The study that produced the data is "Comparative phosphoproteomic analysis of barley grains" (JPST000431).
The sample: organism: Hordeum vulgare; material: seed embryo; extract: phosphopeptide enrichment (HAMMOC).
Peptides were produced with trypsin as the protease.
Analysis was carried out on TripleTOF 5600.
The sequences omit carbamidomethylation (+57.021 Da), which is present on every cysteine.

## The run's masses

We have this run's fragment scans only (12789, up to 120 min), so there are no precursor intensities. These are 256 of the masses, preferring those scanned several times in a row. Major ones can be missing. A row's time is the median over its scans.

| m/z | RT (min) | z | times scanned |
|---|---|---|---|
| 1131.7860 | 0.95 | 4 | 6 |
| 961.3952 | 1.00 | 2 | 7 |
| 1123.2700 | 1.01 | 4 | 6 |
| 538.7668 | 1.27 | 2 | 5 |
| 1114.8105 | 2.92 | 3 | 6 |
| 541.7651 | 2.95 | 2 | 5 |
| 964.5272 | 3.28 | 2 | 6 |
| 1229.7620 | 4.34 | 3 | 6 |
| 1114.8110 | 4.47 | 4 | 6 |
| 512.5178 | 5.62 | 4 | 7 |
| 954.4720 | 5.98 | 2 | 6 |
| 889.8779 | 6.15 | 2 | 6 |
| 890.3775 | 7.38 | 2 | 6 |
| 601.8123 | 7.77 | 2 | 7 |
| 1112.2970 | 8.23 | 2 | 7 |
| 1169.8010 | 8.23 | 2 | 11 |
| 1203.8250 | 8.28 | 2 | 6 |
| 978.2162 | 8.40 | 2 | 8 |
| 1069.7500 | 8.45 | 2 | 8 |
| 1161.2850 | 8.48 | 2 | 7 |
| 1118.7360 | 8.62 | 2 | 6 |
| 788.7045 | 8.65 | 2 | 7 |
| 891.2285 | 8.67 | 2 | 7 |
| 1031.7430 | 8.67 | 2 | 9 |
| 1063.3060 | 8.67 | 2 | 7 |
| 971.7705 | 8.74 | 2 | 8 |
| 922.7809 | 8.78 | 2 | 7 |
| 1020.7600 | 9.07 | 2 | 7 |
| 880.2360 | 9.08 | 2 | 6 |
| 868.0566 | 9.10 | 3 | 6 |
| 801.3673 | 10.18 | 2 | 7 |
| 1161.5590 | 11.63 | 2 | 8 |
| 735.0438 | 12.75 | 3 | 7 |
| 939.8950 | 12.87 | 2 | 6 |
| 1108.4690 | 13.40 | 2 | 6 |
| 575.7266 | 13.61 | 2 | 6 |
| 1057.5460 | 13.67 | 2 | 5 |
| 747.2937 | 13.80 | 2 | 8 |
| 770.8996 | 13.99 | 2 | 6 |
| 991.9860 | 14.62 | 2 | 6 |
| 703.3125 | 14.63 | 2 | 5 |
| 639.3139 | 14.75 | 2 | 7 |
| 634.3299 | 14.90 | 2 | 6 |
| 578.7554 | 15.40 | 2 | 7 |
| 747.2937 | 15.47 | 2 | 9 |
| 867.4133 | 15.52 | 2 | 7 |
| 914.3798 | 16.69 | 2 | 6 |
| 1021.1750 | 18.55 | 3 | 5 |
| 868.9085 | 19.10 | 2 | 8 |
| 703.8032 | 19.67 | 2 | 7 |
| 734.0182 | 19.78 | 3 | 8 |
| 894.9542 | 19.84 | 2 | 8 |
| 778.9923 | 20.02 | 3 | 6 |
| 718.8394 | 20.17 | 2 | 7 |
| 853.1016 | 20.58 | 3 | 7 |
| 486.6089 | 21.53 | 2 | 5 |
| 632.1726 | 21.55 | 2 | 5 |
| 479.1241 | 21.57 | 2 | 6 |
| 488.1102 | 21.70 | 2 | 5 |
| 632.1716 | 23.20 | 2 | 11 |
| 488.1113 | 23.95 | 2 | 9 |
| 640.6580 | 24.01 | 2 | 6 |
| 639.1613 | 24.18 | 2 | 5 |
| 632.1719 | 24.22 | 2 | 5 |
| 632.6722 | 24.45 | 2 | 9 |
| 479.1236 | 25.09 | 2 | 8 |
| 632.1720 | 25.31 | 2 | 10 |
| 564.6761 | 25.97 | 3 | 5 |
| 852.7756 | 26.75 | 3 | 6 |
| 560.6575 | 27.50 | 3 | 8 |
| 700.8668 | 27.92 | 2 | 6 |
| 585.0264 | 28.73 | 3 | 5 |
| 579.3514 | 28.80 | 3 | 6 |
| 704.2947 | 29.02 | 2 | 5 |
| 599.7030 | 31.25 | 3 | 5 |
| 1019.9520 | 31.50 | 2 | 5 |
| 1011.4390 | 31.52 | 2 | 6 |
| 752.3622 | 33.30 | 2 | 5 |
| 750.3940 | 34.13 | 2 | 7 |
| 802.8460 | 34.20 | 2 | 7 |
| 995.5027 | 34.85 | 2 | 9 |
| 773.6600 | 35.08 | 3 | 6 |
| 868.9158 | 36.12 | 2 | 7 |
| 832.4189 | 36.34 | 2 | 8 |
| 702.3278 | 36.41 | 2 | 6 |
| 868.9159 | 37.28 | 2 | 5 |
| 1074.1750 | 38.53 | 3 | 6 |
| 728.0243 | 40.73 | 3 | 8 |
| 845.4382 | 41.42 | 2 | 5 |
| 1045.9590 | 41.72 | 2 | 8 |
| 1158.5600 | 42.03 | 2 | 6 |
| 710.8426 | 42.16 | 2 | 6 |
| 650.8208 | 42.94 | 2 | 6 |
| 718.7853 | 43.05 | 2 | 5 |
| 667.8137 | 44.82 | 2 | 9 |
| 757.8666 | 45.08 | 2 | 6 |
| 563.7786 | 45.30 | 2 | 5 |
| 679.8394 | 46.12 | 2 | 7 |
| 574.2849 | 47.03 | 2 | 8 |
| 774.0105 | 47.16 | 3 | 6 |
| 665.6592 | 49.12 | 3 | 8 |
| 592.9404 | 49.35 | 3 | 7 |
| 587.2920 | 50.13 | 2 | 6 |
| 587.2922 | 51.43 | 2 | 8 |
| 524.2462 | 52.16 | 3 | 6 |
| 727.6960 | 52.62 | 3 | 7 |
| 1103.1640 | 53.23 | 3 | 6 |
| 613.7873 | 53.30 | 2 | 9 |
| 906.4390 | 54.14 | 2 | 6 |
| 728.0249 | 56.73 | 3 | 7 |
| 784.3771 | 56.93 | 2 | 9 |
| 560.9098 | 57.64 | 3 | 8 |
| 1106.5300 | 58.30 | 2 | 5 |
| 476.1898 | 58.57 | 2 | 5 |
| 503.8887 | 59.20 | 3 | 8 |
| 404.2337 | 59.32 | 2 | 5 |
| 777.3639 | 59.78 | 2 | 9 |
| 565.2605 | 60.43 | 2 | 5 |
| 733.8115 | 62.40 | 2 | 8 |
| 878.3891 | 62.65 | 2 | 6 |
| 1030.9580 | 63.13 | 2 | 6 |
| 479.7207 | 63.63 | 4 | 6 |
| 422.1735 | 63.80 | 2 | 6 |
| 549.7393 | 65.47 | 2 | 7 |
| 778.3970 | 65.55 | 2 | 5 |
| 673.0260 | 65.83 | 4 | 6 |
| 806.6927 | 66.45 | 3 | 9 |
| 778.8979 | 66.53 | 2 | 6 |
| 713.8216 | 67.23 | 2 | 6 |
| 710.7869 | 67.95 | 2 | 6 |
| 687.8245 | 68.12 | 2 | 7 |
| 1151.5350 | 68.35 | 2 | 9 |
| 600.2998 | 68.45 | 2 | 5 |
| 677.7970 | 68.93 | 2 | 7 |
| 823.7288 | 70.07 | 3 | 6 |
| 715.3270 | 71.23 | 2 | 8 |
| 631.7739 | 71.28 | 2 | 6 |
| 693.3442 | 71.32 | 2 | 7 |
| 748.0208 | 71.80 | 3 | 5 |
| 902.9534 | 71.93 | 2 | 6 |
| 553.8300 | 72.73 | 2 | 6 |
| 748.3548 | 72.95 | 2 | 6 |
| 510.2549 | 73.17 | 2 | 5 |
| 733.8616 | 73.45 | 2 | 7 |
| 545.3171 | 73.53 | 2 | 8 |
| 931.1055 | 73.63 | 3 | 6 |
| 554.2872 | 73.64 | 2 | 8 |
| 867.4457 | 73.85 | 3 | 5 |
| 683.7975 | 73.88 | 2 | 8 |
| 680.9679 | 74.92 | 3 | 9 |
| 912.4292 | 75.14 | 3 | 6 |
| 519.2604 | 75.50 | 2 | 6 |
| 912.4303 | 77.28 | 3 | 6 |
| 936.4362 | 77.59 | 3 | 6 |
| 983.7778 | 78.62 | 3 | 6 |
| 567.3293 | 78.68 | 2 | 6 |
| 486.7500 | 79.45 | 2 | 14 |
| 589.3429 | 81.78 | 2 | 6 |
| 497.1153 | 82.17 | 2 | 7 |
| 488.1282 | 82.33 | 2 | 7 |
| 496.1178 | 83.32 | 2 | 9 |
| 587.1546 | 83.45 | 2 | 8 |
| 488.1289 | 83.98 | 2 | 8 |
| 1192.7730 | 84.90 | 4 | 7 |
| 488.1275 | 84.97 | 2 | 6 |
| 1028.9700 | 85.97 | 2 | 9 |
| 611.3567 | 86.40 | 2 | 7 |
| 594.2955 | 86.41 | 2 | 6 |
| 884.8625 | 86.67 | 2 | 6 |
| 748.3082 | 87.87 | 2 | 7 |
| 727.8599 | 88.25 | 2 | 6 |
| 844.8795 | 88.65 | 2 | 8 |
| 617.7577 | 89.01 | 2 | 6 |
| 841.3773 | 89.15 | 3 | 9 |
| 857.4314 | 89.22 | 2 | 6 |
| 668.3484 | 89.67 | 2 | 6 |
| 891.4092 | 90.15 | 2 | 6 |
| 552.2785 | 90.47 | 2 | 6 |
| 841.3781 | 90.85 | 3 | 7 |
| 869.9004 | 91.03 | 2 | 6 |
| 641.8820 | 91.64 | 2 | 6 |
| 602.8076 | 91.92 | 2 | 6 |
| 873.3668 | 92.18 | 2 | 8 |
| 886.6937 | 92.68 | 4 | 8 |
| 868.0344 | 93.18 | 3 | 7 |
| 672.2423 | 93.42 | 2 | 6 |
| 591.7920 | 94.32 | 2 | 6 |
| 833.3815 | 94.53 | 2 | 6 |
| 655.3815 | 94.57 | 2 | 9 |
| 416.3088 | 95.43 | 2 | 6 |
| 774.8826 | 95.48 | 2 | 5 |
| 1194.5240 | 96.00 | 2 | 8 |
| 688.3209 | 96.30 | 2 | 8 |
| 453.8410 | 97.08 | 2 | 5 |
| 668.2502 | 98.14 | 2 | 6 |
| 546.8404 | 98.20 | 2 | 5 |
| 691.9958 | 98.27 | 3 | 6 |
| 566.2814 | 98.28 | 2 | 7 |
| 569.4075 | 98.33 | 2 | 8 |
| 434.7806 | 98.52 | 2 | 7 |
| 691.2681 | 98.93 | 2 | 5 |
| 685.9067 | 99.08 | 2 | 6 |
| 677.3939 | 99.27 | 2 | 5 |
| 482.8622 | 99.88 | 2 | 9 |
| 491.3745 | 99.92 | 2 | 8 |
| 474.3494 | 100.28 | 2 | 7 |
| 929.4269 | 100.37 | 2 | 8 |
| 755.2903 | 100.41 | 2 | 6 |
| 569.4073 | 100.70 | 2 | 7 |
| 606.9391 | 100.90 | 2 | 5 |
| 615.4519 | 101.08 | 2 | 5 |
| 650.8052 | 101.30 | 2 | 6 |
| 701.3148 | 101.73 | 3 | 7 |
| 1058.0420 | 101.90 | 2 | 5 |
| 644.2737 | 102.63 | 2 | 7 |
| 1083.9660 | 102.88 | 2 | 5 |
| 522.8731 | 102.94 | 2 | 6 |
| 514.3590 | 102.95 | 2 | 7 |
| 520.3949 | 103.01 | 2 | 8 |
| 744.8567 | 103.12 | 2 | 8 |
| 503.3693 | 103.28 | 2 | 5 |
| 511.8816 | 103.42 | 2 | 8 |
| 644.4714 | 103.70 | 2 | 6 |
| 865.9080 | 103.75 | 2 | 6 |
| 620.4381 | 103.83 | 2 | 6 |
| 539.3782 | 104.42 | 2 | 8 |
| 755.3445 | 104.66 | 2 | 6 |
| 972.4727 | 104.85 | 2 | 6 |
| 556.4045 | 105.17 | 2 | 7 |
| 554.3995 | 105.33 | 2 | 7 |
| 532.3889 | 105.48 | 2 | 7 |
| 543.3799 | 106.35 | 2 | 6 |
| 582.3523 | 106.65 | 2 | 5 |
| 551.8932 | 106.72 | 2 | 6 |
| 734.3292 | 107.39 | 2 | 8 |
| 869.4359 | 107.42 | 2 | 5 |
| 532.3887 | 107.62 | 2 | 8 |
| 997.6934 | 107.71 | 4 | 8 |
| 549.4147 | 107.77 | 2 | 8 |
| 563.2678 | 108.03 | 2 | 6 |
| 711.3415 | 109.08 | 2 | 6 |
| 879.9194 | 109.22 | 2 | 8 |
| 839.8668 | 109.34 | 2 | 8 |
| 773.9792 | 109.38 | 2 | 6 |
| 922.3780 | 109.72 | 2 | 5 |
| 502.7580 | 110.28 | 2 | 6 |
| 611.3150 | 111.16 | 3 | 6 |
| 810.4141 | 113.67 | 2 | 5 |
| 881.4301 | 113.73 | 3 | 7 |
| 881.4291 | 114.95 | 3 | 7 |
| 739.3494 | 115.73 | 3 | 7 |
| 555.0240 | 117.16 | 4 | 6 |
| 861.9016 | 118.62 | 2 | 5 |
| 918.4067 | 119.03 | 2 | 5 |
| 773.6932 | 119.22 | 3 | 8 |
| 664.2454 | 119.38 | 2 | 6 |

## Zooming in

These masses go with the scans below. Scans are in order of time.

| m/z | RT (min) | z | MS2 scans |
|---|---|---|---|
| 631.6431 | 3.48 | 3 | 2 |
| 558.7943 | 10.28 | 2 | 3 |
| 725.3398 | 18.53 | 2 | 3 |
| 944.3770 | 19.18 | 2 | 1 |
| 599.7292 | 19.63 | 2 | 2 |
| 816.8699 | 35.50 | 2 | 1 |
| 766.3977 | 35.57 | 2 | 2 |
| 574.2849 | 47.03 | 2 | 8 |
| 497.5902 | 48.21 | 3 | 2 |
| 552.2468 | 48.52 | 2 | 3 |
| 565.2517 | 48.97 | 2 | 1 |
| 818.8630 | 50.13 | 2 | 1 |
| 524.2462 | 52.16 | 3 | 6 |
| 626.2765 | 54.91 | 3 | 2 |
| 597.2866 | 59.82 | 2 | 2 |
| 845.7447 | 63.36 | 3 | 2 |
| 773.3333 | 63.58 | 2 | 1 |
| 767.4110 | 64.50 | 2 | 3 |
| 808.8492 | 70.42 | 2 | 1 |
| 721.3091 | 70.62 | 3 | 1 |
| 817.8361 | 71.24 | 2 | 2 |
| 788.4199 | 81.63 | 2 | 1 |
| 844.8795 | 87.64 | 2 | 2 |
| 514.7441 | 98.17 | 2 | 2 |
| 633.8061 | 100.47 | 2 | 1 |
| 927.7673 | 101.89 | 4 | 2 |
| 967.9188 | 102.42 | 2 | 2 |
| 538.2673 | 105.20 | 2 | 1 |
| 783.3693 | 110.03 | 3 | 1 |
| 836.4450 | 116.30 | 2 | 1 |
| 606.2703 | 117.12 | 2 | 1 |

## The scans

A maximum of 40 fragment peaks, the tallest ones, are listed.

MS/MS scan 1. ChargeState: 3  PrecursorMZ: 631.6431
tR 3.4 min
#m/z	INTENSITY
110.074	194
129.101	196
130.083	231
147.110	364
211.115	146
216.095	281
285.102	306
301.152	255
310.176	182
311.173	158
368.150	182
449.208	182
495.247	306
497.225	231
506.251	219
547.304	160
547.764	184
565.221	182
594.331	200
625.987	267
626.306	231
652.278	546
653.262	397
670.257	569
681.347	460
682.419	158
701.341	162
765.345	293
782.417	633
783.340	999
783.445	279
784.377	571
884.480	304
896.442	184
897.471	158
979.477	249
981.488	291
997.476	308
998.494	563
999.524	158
Assignment: HM[Oxidation]GPGSSIINTTSVNAYK
Certainty: 98%
Fragment assignments: 147.110 -> y1 | 310.176 -> y2 | 495.247 -> y4 | 594.331 -> y5 | 681.347 -> y6 | 782.417 -> y7 | 997.476 -> y9 | 285.102 -> b2 | 670.257 -> b7 | 783.340 -> b8 | 896.442 -> b9 | 129.101 -> y1-H2O | 979.477 -> y9-H2O | 565.221 -> b6-H2O | 765.345 -> b8-H2O | 497.225 -> b10-NH3(2+) | 216.095 -> int. NT | 110.074 -> immonium H

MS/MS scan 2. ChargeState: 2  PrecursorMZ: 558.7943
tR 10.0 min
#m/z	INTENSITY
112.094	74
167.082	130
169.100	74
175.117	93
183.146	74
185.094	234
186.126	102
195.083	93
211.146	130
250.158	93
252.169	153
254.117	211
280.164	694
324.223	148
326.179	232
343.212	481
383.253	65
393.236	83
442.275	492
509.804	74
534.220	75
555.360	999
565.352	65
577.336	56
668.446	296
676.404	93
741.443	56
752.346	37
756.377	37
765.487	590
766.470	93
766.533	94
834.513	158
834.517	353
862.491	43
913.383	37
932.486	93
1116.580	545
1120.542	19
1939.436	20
Assignment: SPS[Phospho]PLLVPAR
Certainty: 99%
Fragment assignments: 175.117 -> y1 | 343.212 -> y3 | 442.275 -> y4 | 555.360 -> y5 | 668.446 -> y6 | 765.487 -> y7 | 383.253 -> y7(2+) | 932.486 -> y8 | 185.094 -> b2 | 326.179 -> y3-NH3 | 834.517 -> y8-H3PO4 | 167.082 -> b2-H2O | 254.117 -> b3-H3PO4 | 577.336 -> b6-H3PO4 | 676.404 -> b7-H3PO4 | 756.377 -> b7-H2O | 509.804 -> p-H3PO4(2+) | 1116.580 -> p

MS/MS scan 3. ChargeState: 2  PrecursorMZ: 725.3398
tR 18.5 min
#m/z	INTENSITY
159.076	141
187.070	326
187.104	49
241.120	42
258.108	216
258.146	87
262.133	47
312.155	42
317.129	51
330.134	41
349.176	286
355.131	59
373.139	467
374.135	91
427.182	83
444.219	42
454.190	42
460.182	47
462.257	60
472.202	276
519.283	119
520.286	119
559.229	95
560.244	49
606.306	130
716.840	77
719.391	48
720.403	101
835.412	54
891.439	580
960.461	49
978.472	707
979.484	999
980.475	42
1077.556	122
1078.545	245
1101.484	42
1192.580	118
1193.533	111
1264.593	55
Assignment: DAADVSGDLSGLSDK
Certainty: 99%
Fragment assignments: 349.176 -> y3 | 462.257 -> y4 | 519.283 -> y5 | 606.306 -> y6 | 719.391 -> y7 | 891.439 -> y9 | 978.472 -> y10 | 1077.556 -> y11 | 1192.580 -> y12 | 187.070 -> b2 | 258.108 -> b3 | 373.139 -> b4 | 472.202 -> b5 | 559.229 -> b6 | 1101.484 -> b12 | 960.461 -> y10-H2O | 355.131 -> b4-H2O | 454.190 -> b5-H2O | 159.076 -> a2 | 258.146 -> int. LSG

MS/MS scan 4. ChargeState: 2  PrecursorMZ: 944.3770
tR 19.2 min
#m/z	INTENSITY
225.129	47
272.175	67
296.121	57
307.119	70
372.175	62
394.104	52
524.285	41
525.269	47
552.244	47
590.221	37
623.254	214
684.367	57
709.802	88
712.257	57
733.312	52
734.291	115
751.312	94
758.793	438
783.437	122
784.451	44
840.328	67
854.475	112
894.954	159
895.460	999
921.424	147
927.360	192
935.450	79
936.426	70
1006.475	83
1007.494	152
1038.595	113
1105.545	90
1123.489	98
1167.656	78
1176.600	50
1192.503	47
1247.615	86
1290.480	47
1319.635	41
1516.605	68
Assignment: ELEPES[Phospho]PVSQCDFDR
Certainty: 90%
Fragment assignments: 552.244 -> y4 | 840.328 -> y6 | 927.360 -> y7 | 1123.489 -> y9 | 1290.480 -> y10 | 1516.605 -> y12 | 758.793 -> y12(2+) | 372.175 -> b3 | 1192.503 -> y10-H3PO4 | 709.802 -> y12-H3PO4(2+) | 394.104 -> int. PES[Phospho] | 590.221 -> int. PES[Phospho]PV

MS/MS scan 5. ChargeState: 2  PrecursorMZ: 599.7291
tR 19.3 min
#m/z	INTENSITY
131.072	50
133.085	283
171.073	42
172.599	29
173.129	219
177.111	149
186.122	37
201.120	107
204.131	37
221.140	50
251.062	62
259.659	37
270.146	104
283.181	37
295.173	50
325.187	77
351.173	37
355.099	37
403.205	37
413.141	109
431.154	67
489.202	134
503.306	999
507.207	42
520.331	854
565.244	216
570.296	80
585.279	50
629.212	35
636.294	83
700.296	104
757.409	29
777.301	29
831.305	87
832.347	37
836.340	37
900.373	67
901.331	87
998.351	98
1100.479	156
Assignment: SLS[Phospho]MDSFM[Oxidation]GK
Certainty: 98%
Fragment assignments: 204.131 -> y2 | 351.173 -> y3 | 585.279 -> y5 | 700.296 -> y6 | 998.351 -> y8 | 201.120 -> b2 | 186.122 -> y2-H2O | 900.373 -> y8-H3PO4 | 270.146 -> b3-H3PO4 | 173.129 -> a2

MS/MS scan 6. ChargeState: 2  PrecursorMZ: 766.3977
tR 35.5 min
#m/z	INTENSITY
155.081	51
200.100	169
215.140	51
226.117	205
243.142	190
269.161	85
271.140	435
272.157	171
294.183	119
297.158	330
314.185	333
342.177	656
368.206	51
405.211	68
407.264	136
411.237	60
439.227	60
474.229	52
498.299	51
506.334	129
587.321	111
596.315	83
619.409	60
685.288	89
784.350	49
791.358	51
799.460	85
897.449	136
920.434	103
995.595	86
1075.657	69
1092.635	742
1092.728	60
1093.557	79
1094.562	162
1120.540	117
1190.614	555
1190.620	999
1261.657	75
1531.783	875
Assignment: AGAAAPPVLVLS[Phospho]NSGK
Certainty: 85%
Competing matches: AGAAAPPVLVLSNS[Phospho]GK - 15%
Fragment assignments (first sequence): 405.211 -> y4 | 685.288 -> y6 | 784.350 -> y7 | 897.449 -> y8 | 1093.557 -> y10 | 1190.620 -> y11 | 1261.657 -> y12 | 200.100 -> b3 | 271.140 -> b4 | 342.177 -> b5 | 439.227 -> b6 | 474.229 -> y5-H3PO4 | 587.321 -> y6-H3PO4 | 799.460 -> y8-H3PO4 | 995.595 -> y10-H3PO4 | 498.299 -> y10-H3PO4(2+) | 1092.635 -> y11-H3PO4 | 411.237 -> a6 | 1531.783 -> p | 294.183 -> int. PPV | 407.264 -> int. PPVL | 506.334 -> int. PPVLV

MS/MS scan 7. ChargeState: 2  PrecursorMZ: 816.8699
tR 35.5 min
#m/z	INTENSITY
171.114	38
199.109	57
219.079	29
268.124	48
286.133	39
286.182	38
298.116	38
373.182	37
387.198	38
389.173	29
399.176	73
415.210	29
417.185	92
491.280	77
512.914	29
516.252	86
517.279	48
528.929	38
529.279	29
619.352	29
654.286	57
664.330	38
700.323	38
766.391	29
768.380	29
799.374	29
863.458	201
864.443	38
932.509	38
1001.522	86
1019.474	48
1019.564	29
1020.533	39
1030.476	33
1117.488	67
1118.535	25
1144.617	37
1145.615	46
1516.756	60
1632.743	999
Assignment: TPSMVSS[Phospho]PFQGSLSK
Certainty: 95%
Fragment assignments: 491.280 -> y5 | 619.352 -> y6 | 863.458 -> y8 | 1030.476 -> y9 | 1117.488 -> y10 | 199.109 -> b2 | 417.185 -> b4 | 516.252 -> b5 | 932.509 -> y9-H3PO4 | 268.124 -> b3-H2O | 399.176 -> b4-H2O | 171.114 -> a2 | 1632.743 -> p

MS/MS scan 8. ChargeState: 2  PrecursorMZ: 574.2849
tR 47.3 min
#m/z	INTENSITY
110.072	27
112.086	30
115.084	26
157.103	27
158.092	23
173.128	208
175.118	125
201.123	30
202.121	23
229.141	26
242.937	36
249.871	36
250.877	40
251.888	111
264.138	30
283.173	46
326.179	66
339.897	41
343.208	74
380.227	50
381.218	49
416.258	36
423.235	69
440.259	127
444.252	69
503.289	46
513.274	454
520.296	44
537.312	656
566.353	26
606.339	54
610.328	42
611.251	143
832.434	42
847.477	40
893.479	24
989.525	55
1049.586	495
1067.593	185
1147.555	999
Assignment: SISRS[Phospho]PPPAR
Certainty: 90%
Fragment assignments: 175.118 -> y1 | 343.208 -> y3 | 440.259 -> y4 | 537.312 -> y5 | 201.123 -> b2 | 444.252 -> b4 | 611.251 -> b5 | 158.092 -> y1-NH3 | 326.179 -> y3-NH3 | 423.235 -> y4-NH3 | 606.339 -> y6-H3PO4 | 513.274 -> b5-H3PO4 | 610.328 -> b6-H3PO4 | 173.128 -> a2 | 416.258 -> a4 | 1147.555 -> p | 112.086 -> immonium R-NH3

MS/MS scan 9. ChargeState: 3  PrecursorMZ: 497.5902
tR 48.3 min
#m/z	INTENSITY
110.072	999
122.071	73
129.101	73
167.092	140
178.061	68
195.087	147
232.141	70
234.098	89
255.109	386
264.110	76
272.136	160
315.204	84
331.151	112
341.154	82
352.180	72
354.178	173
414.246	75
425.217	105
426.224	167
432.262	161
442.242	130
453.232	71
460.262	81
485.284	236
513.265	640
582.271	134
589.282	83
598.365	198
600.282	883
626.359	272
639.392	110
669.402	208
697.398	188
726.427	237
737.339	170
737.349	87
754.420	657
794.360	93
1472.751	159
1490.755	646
Assignment: DRVAALAGHSSGHGR
Certainty: 99%
Fragment assignments: 232.141 -> y2 | 426.224 -> y4 | 600.282 -> y6 | 737.339 -> y7 | 794.360 -> y8 | 272.136 -> b2 | 442.242 -> b4 | 626.359 -> b6 | 697.398 -> b7 | 754.420 -> b8 | 352.180 -> y3-NH3 | 582.271 -> y6-H2O | 255.109 -> b2-NH3 | 354.178 -> b3-NH3 | 425.217 -> b4-NH3 | 414.246 -> a4 | 598.365 -> a6 | 669.402 -> a7 | 726.427 -> a8 | 1490.755 -> p | 167.092 -> int. GH-CO | 195.087 -> int. GH | 110.072 -> immonium H

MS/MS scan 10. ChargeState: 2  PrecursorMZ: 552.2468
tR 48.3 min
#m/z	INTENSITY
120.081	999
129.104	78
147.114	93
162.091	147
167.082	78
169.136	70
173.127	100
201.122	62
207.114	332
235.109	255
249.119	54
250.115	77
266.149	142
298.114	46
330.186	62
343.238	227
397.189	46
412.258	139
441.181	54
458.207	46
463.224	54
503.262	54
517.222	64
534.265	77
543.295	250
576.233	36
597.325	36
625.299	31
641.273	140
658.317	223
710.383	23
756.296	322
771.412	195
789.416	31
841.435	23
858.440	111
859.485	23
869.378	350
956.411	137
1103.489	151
Assignment: FSIDMS[Phospho]PVK
Certainty: 99%
Fragment assignments: 147.114 -> y1 | 343.238 -> y3 | 641.273 -> y5 | 756.296 -> y6 | 869.378 -> y7 | 956.411 -> y8 | 235.109 -> b2 | 463.224 -> b4 | 129.104 -> y1-H2O | 412.258 -> y4-H3PO4 | 543.295 -> y5-H3PO4 | 658.317 -> y6-H3PO4 | 771.412 -> y7-H3PO4 | 858.440 -> y8-H3PO4 | 330.186 -> b3-H2O | 207.114 -> a2 | 503.262 -> p-H3PO4(2+) | 1103.489 -> p | 173.127 -> int. SI-CO | 201.122 -> int. SI | 120.081 -> immonium F

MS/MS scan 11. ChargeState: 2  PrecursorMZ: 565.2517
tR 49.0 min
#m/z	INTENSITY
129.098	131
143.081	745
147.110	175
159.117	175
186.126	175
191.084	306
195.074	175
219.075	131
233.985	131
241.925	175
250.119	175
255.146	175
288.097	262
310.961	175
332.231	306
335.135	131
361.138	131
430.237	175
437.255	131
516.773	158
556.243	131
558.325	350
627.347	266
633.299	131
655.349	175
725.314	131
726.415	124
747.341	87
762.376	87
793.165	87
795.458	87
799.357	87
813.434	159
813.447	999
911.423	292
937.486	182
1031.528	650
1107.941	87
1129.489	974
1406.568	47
Assignment: SMSVS[Phospho]PEGKK
Certainty: 99%
Fragment assignments: 332.231 -> y3 | 558.325 -> y5 | 725.314 -> y6 | 911.423 -> y8 | 627.347 -> y6-H3PO4 | 726.415 -> y7-H3PO4 | 813.447 -> y8-H3PO4 | 288.097 -> b3-H2O | 191.084 -> a2 | 556.243 -> p-H2O(2+) | 1129.489 -> p

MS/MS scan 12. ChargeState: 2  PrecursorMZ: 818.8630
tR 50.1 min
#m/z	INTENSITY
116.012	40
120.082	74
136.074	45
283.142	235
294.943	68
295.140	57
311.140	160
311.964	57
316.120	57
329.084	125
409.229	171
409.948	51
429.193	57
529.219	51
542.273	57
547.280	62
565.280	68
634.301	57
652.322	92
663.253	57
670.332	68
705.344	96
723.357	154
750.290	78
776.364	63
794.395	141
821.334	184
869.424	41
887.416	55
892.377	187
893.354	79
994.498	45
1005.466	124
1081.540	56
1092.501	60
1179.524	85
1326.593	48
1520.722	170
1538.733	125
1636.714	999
Assignment: YFFSSLAASSS[Phospho]PHR
Certainty: 85%
Competing matches: YFFSSLAASS[Phospho]SPHR - 10%
Fragment assignments (first sequence): 409.229 -> y3 | 663.253 -> y5 | 750.290 -> y6 | 821.334 -> y7 | 892.377 -> y8 | 1005.466 -> y9 | 1092.501 -> y10 | 1179.524 -> y11 | 1326.593 -> y12 | 311.140 -> b2 | 887.416 -> b8 | 565.280 -> y5-H3PO4 | 652.322 -> y6-H3PO4 | 723.357 -> y7-H3PO4 | 794.395 -> y8-H3PO4 | 994.498 -> y10-H3PO4 | 1081.540 -> y11-H3PO4 | 869.424 -> b8-H2O | 283.142 -> a2 | 1636.714 -> p | 120.082 -> immonium F | 136.074 -> immonium Y

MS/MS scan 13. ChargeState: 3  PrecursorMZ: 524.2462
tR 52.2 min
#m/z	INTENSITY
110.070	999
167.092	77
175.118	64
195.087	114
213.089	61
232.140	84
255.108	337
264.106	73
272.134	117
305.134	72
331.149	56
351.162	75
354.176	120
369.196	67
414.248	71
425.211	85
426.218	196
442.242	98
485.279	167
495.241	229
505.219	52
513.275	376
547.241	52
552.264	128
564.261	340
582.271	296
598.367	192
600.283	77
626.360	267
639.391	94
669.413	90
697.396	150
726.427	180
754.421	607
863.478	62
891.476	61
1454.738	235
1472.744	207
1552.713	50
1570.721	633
Against scan 9, this peptide measures about 79.97 Da heavier. Shared peaks include that scan's b2, b4, b6, b7, b8, y2 and y4.
Assignment: DRVAALAGHSS[Phospho]GHGR
Certainty: 95%
Competing matches: DRVAALAGHS[Phospho]SGHGR - 5%
Fragment assignments (first sequence): 175.118 -> y1 | 232.140 -> y2 | 369.196 -> y3 | 426.218 -> y4 | 272.134 -> b2 | 442.242 -> b4 | 513.275 -> b5 | 626.360 -> b6 | 697.396 -> b7 | 754.421 -> b8 | 891.476 -> b9 | 495.241 -> y5-H3PO4 | 582.271 -> y6-H3PO4 | 255.108 -> b2-NH3 | 354.176 -> b3-NH3 | 425.211 -> b4-NH3 | 485.279 -> a5 | 598.367 -> a6 | 726.427 -> a8 | 863.478 -> a9 | 1570.721 -> p | 167.092 -> int. GH-CO | 195.087 -> int. GH | 110.070 -> immonium H

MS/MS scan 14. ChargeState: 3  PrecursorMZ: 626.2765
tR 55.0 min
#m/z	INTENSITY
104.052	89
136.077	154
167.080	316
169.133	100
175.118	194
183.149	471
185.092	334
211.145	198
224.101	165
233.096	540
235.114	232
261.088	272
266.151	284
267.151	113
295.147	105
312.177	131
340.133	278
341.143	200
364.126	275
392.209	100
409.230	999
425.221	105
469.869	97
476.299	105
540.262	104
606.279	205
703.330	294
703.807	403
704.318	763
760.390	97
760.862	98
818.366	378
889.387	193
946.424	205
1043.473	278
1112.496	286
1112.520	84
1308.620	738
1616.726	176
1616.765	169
Assignment: EMPLPVS[Phospho]PGADYMPHR
Certainty: 99%
Fragment assignments: 175.118 -> y1 | 312.177 -> y2 | 409.230 -> y3 | 540.262 -> y4 | 703.330 -> y5 | 818.366 -> y6 | 889.387 -> y7 | 946.424 -> y8 | 1043.473 -> y9 | 703.807 -> y12(2+) | 1616.726 -> y14 | 261.088 -> b2 | 295.147 -> y2-NH3 | 392.209 -> y3-NH3 | 1112.496 -> y10-H3PO4 | 606.279 -> y11-H3PO4(2+) | 1308.620 -> y12-H3PO4 | 340.133 -> b3-H2O | 233.096 -> a2 | 183.149 -> int. PL-CO | 211.145 -> int. PL | 341.143 -> int. PGAD | 364.126 -> int. PVS[Phospho] | 104.052 -> immonium M | 136.077 -> immonium Y

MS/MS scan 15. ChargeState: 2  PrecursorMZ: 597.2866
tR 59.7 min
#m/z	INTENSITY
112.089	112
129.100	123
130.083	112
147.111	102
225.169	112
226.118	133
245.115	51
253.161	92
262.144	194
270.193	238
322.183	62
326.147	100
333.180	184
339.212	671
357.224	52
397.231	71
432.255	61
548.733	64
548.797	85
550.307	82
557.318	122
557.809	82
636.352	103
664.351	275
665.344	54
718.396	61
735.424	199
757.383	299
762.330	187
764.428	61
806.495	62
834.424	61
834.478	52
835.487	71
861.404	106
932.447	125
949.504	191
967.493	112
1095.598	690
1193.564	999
Assignment: RLS[Phospho]PGGNVADK
Certainty: 99%
Fragment assignments: 147.111 -> y1 | 262.144 -> y2 | 333.180 -> y3 | 757.383 -> y8 | 270.193 -> b2 | 762.330 -> b7 | 861.404 -> b8 | 932.447 -> b9 | 245.115 -> y2-NH3 | 253.161 -> b2-NH3 | 339.212 -> b3-H3PO4 | 550.307 -> b6-H3PO4 | 664.351 -> b7-H3PO4 | 949.504 -> b10-H3PO4 | 1193.564 -> p | 326.147 -> int. PGGN | 112.089 -> immonium R-NH3

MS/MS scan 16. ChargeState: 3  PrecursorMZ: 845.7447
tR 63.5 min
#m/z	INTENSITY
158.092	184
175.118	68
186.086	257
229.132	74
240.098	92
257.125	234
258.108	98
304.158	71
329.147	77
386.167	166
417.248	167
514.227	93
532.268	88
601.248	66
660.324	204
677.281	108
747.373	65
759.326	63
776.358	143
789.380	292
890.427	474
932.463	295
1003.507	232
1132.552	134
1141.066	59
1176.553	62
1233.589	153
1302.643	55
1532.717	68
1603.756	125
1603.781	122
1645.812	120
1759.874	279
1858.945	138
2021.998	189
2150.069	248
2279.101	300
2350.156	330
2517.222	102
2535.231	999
Assignment: NAAEQYVRPCITEITEQDLER
Certainty: 99%
Fragment assignments: 175.118 -> y1 | 304.158 -> y2 | 417.248 -> y3 | 532.268 -> y4 | 660.324 -> y5 | 789.380 -> y6 | 890.427 -> y7 | 1003.507 -> y8 | 1132.552 -> y9 | 1233.589 -> y10 | 1603.756 -> y13 | 1759.874 -> y14 | 1858.945 -> y15 | 2021.998 -> y16 | 2150.069 -> y17 | 2279.101 -> y18 | 2350.156 -> y19 | 186.086 -> b2 | 257.125 -> b3 | 386.167 -> b4 | 514.227 -> b5 | 677.281 -> b6 | 776.358 -> b7 | 932.463 -> b8 | 1302.643 -> b11 | 1532.717 -> b13 | 1645.812 -> b14 | 240.098 -> b3-NH3 | 759.326 -> b7-NH3 | 158.092 -> a2 | 229.132 -> a3 | 2535.231 -> p | 258.108 -> int. EQ | 329.147 -> int. AEQ

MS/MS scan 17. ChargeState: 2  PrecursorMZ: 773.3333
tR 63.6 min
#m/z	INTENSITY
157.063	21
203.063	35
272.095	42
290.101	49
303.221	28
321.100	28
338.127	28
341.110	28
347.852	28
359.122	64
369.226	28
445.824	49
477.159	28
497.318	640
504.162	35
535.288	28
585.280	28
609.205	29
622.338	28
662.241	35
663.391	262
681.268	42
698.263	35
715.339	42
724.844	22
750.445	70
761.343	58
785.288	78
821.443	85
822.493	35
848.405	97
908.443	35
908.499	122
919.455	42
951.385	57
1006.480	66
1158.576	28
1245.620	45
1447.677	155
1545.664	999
Assignment: SDSSYSASPS[Phospho]PPRK
Certainty: 98%
Fragment assignments: 497.318 -> y4 | 848.405 -> y7 | 919.455 -> y8 | 1006.480 -> y9 | 585.280 -> y10(2+) | 203.063 -> b2 | 290.101 -> b3 | 698.263 -> b7 | 785.288 -> b8 | 663.391 -> y6-H3PO4 | 908.499 -> y9-H3PO4 | 1158.576 -> y11-H3PO4 | 1245.620 -> y12-H3PO4 | 359.122 -> b4-H2O | 609.205 -> b6-H2O | 951.385 -> b10-H3PO4 | 1545.664 -> p

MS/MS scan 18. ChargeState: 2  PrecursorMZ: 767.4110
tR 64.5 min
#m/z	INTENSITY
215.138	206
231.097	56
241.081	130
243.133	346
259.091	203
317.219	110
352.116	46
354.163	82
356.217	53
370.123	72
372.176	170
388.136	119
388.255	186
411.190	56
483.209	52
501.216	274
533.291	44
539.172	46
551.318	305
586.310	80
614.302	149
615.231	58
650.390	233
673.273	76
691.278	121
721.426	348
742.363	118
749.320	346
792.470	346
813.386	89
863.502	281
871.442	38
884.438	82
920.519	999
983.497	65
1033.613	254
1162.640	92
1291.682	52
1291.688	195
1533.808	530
Assignment: IEEELGAAAVYAGLK
Certainty: 99%
Fragment assignments: 317.219 -> y3 | 388.255 -> y4 | 551.318 -> y5 | 650.390 -> y6 | 721.426 -> y7 | 792.470 -> y8 | 863.502 -> y9 | 920.519 -> y10 | 1033.613 -> y11 | 1162.640 -> y12 | 1291.688 -> y13 | 243.133 -> b2 | 372.176 -> b3 | 501.216 -> b4 | 614.302 -> b5 | 742.363 -> b7 | 813.386 -> b8 | 884.438 -> b9 | 983.497 -> b10 | 354.163 -> b3-H2O | 483.209 -> b4-H2O | 215.138 -> a2 | 586.310 -> a5 | 1533.808 -> p | 231.097 -> int. EE-CO | 241.081 -> int. EE-H2O | 259.091 -> int. EE | 370.123 -> int. EEE-H2O | 388.136 -> int. EEE

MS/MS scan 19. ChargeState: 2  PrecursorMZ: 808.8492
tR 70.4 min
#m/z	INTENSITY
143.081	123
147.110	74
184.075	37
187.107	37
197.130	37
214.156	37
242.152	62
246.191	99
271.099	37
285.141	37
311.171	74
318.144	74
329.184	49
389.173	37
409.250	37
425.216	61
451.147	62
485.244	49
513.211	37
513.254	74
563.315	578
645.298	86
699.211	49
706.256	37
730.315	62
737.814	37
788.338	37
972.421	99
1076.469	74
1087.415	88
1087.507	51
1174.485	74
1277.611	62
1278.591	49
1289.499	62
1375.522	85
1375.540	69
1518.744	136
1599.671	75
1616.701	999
Assignment: AAVSNSDNQS[Phospho]PGYVK
Certainty: 98%
Fragment assignments: 409.250 -> y3 | 563.315 -> y5 | 730.315 -> y6 | 972.421 -> y8 | 1174.485 -> y10 | 1375.540 -> y12 | 737.814 -> y13(2+) | 143.081 -> b2 | 242.152 -> b3 | 329.184 -> b4 | 311.171 -> b4-H2O | 425.216 -> b5-H2O | 214.156 -> a3 | 1616.701 -> p | 318.144 -> int. PGY

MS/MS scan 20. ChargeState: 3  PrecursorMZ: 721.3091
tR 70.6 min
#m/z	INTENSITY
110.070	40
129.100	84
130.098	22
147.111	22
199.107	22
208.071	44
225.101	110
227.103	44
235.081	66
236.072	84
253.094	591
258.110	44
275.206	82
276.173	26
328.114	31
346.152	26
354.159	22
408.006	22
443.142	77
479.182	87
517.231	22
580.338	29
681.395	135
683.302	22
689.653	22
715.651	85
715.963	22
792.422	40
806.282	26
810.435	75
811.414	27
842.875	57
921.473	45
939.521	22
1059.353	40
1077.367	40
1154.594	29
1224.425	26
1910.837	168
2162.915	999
Assignment: DHPEPDDDSSEQETGTFKK
Certainty: 99%
Fragment assignments: 147.111 -> y1 | 275.206 -> y2 | 580.338 -> y5 | 681.395 -> y6 | 810.435 -> y7 | 253.094 -> b2 | 479.182 -> b4 | 806.282 -> b7 | 1224.425 -> b11 | 129.100 -> y1-H2O | 792.422 -> y7-H2O | 921.473 -> y8-NH3 | 235.081 -> b2-H2O | 1077.367 -> b10-H2O | 225.101 -> a2 | 199.107 -> int. PE-CO | 227.103 -> int. PE | 328.114 -> int. PDD | 110.070 -> immonium H

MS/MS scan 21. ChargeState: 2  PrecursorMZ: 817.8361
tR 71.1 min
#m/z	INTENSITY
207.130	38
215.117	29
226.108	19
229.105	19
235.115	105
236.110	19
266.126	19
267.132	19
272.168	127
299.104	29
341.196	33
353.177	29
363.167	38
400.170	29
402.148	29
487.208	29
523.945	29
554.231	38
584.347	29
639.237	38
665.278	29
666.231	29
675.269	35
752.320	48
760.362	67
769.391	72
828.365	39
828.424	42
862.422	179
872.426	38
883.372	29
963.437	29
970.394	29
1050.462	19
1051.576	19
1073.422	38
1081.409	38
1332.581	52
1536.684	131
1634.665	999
Assignment: [Acetyl]-MEPHQSGTGQTS[Phospho]PR
Certainty: 85%
Competing matches: none of these - 15%
Fragment assignments: 272.168 -> y2 | 883.372 -> y8 | 970.394 -> y9 | 1332.581 -> y12 | 665.278 -> b5 | 752.320 -> b6 | 341.196 -> y3-H3PO4 | 872.426 -> y9-H3PO4 | 1634.665 -> p

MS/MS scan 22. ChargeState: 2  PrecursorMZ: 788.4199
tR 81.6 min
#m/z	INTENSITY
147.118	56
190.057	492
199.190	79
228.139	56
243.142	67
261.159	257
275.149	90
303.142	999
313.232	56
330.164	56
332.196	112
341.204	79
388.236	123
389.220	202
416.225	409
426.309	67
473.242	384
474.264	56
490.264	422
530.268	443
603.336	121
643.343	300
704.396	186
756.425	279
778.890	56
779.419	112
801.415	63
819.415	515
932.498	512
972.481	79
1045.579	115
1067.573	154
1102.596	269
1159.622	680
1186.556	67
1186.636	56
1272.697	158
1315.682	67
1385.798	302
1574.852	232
Assignment: VATGSGGLGDPFKGVGR isolated at M+1
Certainty: 85%
Competing matches: none of these - 15%
Fragment assignments: 388.236 -> y4 | 932.498 -> y9 | 1045.579 -> y10 | 1102.596 -> y11 | 1159.622 -> y12 | 473.242 -> b6 | 643.343 -> b8 | 779.419 -> p-NH3(2+)

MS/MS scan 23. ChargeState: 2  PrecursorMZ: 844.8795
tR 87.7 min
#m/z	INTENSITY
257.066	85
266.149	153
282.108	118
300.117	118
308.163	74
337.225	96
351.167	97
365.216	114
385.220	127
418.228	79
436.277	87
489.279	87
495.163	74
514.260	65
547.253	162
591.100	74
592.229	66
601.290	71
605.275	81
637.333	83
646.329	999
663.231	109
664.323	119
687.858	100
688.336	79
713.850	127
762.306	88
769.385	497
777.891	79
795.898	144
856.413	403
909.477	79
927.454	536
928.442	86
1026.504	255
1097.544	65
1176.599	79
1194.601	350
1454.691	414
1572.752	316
Assignment: [Acetyl]-SST[Phospho]PPAVASPASEHTK
Certainty: 80%
Competing matches: [Acetyl]-SS[Phospho]TPPAVASPASEHTK - 15%
Fragment assignments (first sequence): 385.220 -> y3 | 514.260 -> y4 | 601.290 -> y5 | 769.385 -> y7 | 856.413 -> y8 | 927.454 -> y9 | 1026.504 -> y10 | 1097.544 -> y11 | 1194.601 -> y12 | 646.329 -> y13(2+) | 663.231 -> b6 | 762.306 -> b7 | 1176.599 -> y12-H2O | 637.333 -> y13-H2O(2+) | 1454.691 -> y14-H2O | 687.858 -> y14-H3PO4(2+) | 300.117 -> b3-H3PO4 | 664.323 -> b7-H3PO4 | 795.898 -> p-H3PO4(2+) | 266.149 -> int. PPA | 365.216 -> int. PPAV

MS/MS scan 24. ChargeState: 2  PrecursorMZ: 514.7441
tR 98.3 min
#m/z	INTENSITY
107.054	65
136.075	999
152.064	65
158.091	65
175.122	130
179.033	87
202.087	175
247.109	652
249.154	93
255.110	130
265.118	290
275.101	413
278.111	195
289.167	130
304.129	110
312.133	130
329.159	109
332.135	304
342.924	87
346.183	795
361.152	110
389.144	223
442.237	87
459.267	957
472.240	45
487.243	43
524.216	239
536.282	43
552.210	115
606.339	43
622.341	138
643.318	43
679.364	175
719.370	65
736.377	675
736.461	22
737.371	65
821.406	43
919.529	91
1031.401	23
Assignment: EYGGYLGNR
Certainty: 99%
Fragment assignments: 175.122 -> y1 | 289.167 -> y2 | 346.183 -> y3 | 459.267 -> y4 | 622.341 -> y5 | 679.364 -> y6 | 736.377 -> y7 | 329.159 -> y3-NH3 | 275.101 -> b2-H2O | 332.135 -> b3-H2O | 389.144 -> b4-H2O | 552.210 -> b5-H2O | 265.118 -> a2 | 136.075 -> immonium Y

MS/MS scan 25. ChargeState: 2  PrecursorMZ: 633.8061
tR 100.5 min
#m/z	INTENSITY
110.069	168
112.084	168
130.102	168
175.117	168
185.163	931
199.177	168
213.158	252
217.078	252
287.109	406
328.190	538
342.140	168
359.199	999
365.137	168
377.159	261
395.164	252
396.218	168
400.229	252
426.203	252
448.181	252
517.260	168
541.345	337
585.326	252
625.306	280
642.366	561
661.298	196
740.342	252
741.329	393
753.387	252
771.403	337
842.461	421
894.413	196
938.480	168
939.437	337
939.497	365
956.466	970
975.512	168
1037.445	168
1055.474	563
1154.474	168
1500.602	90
Assignment: LVDAQTLS[Phospho]PSR
Certainty: 70%
Competing matches: LVDAQT[Phospho]LSPSR - 20%
Fragment assignments (first sequence): 175.117 -> y1 | 359.199 -> y3 | 740.342 -> y6 | 939.437 -> y8 | 213.158 -> b2 | 328.190 -> b3 | 642.366 -> y6-H3PO4 | 956.466 -> y9-H3PO4 | 1037.445 -> y9-NH3 | 185.163 -> a2 | 625.306 -> p-NH3(2+)

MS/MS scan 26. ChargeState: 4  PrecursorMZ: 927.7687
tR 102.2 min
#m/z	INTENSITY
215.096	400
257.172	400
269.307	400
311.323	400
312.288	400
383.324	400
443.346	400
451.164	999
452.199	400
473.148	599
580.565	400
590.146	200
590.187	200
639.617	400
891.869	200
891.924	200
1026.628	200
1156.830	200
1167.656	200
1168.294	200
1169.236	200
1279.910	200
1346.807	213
Assignment: not identified

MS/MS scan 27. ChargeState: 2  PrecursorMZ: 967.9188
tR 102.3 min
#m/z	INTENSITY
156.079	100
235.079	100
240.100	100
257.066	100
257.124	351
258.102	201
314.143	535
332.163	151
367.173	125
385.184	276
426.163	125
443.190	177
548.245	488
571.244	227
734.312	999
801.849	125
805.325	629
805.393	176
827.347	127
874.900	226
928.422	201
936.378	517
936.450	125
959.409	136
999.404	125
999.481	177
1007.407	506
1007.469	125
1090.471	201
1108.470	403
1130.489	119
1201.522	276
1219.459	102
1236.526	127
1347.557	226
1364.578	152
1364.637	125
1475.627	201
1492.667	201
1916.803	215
Assignment: DAAGQQQQTAMAGEYAGTH
Certainty: 99%
Fragment assignments: 156.079 -> y1 | 257.124 -> y2 | 314.143 -> y3 | 385.184 -> y4 | 548.245 -> y5 | 734.312 -> y7 | 936.378 -> y9 | 1007.407 -> y10 | 1108.470 -> y11 | 1236.526 -> y12 | 1364.578 -> y13 | 1492.667 -> y14 | 874.900 -> y17(2+) | 443.190 -> b5 | 571.244 -> b6 | 928.422 -> b9 | 1130.489 -> b11 | 1201.522 -> b12 | 367.173 -> y4-H2O | 1090.471 -> y11-H2O | 1347.557 -> y13-NH3 | 1475.627 -> y14-NH3 | 801.849 -> y15-H2O(2+) | 240.100 -> b3-H2O | 426.163 -> b5-NH3 | 959.409 -> p-NH3(2+)

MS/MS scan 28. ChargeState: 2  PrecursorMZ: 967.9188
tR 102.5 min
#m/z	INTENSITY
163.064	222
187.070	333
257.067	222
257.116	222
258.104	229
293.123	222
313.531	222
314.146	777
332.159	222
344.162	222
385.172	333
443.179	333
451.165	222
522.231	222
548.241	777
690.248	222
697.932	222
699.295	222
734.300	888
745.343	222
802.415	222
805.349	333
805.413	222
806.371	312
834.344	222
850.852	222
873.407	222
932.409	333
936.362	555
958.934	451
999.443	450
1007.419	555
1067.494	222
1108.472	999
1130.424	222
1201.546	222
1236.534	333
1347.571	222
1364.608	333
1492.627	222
The same precursor as scan 27 and at about the same time. Recurring here: scan 27's b12, y3, y5, y7, y10, y11, y12 and y13.
Assignment: DAAGQQQQTAMAGEYAGTH
Certainty: 99%
Fragment assignments: 314.146 -> y3 | 548.241 -> y5 | 734.300 -> y7 | 805.349 -> y8 | 1007.419 -> y10 | 1108.472 -> y11 | 1236.534 -> y12 | 1364.608 -> y13 | 1492.627 -> y14 | 187.070 -> b2 | 258.104 -> b3 | 443.179 -> b5 | 699.295 -> b7 | 999.443 -> b10 | 1201.546 -> b12 | 1347.571 -> y13-NH3

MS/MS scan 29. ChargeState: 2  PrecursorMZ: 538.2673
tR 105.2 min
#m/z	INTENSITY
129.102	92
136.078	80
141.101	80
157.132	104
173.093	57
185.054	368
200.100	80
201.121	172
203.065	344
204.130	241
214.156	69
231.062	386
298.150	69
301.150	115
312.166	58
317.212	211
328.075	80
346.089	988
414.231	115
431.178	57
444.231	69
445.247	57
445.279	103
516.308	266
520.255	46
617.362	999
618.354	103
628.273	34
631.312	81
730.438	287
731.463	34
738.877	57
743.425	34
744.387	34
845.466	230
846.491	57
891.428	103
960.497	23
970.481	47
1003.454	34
Assignment: DDDLTAQIGK
Certainty: 99%
Fragment assignments: 445.279 -> y4 | 516.308 -> y5 | 617.362 -> y6 | 730.438 -> y7 | 845.466 -> y8 | 960.497 -> y9 | 231.062 -> b2 | 346.089 -> b3 | 129.102 -> y1-H2O | 414.231 -> y8-H2O(2+) | 328.075 -> b3-H2O | 203.065 -> a2 | 173.093 -> int. TA | 301.150 -> int. TAQ

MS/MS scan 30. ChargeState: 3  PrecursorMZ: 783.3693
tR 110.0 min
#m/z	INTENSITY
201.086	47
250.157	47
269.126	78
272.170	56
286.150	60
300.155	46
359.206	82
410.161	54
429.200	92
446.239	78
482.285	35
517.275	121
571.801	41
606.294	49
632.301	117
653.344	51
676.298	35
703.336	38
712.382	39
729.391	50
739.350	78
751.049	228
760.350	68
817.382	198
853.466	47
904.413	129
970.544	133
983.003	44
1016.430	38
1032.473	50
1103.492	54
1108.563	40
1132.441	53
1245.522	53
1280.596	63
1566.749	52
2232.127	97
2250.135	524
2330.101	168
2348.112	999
Assignment: ERPQAAISGES[Phospho]GDGALTEARPR
Certainty: 70%
Competing matches: ERPQAAIS[Phospho]GESGDGALTEARPR - 15%
Fragment assignments (first sequence): 272.170 -> y2 | 250.157 -> y4(2+) | 729.391 -> y6 | 970.544 -> y9 | 571.801 -> y11(2+) | 286.150 -> b2 | 653.344 -> b6 | 853.466 -> b8 | 482.285 -> y4-NH3 | 712.382 -> y6-NH3 | 983.003 -> y20-H3PO4(2+) | 269.126 -> b2-NH3 | 1245.522 -> b12-H2O | 1280.596 -> b13-H3PO4 | 2348.112 -> p

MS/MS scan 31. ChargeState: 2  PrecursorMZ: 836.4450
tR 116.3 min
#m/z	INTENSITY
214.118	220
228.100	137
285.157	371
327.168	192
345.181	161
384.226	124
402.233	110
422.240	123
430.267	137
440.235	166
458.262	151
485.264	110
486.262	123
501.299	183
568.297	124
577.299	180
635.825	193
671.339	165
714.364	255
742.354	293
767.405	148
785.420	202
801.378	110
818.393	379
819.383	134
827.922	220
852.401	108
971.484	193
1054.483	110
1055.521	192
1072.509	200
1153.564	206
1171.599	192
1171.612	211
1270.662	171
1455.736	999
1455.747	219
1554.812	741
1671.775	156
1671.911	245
Assignment: TGSVLQQAGETVVNAVV
Certainty: 99%
Fragment assignments: 402.233 -> y4 | 501.299 -> y5 | 345.181 -> b4 | 458.262 -> b5 | 714.364 -> b7 | 785.420 -> b8 | 971.484 -> b10 | 1072.509 -> b11 | 1171.599 -> b12 | 1270.662 -> b13 | 1455.747 -> b15 | 1554.812 -> b16 | 384.226 -> y4-H2O | 228.100 -> b3-H2O | 327.168 -> b4-H2O | 767.405 -> b8-H2O | 1055.521 -> b11-NH3 | 1153.564 -> b12-H2O | 430.267 -> a5 | 827.922 -> p-NH3(2+) | 214.118 -> int. VN | 285.157 -> int. VNA

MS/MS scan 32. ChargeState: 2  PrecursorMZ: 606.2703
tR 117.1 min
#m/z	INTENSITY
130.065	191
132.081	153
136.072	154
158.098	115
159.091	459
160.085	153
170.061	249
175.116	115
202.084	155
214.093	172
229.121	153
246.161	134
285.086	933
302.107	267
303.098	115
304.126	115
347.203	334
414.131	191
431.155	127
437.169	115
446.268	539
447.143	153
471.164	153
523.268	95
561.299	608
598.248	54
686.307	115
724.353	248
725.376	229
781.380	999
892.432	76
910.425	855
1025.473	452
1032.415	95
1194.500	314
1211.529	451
Assignment: WDEGYDVTAR
Certainty: 99%
Fragment assignments: 175.116 -> y1 | 347.203 -> y3 | 446.268 -> y4 | 561.299 -> y5 | 724.353 -> y6 | 781.380 -> y7 | 910.425 -> y8 | 431.155 -> b3 | 1211.529 -> p | 159.091 -> immonium W

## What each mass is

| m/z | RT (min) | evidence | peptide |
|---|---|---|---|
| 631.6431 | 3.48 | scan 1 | HM[Oxidation]GPGSSIINTTSVNAYK |
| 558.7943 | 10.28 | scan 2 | SPS[Phospho]PLLVPAR |
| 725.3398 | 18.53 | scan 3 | DAADVSGDLSGLSDK |
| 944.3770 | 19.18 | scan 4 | ELEPES[Phospho]PVSQCDFDR |
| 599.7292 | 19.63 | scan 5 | SLS[Phospho]MDSFM[Oxidation]GK |
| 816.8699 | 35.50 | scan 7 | TPSMVSS[Phospho]PFQGSLSK |
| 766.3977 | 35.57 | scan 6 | AGAAAPPVLVLS[Phospho]NSGK (site uncertain) |
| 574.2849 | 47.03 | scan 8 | SISRS[Phospho]PPPAR |
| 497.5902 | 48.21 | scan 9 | DRVAALAGHSSGHGR |
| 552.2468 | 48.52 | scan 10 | FSIDMS[Phospho]PVK |
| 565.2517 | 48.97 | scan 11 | SMSVS[Phospho]PEGKK |
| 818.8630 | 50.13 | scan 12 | YFFSSLAASSS[Phospho]PHR (site uncertain) |
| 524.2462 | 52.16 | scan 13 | DRVAALAGHSS[Phospho]GHGR (site uncertain) |
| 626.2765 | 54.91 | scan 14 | EMPLPVS[Phospho]PGADYMPHR |
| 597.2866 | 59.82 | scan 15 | RLS[Phospho]PGGNVADK |
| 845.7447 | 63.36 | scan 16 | NAAEQYVRPCITEITEQDLER |
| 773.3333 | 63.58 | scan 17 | SDSSYSASPS[Phospho]PPRK |
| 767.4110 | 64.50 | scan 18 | IEEELGAAAVYAGLK |
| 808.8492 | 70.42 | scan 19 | AAVSNSDNQS[Phospho]PGYVK |
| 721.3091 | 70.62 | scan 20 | DHPEPDDDSSEQETGTFKK |
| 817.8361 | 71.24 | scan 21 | [Acetyl]-MEPHQSGTGQTS[Phospho]PR |
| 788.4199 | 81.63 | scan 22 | VATGSGGLGDPFKGVGR isolated at M+1 |
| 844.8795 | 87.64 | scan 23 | [Acetyl]-SST[Phospho]PPAVASPASEHTK (site uncertain) |
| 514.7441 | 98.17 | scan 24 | EYGGYLGNR |
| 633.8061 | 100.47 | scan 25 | LVDAQTLS[Phospho]PSR (site uncertain) |
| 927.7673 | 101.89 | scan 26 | unlabelled |
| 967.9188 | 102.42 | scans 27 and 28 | DAAGQQQQTAMAGEYAGTH |
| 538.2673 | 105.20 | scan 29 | DDDLTAQIGK |
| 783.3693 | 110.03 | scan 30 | ERPQAAISGES[Phospho]GDGALTEARPR (site uncertain) |
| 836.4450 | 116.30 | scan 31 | TGSVLQQAGETVVNAVV |
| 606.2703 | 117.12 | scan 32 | WDEGYDVTAR |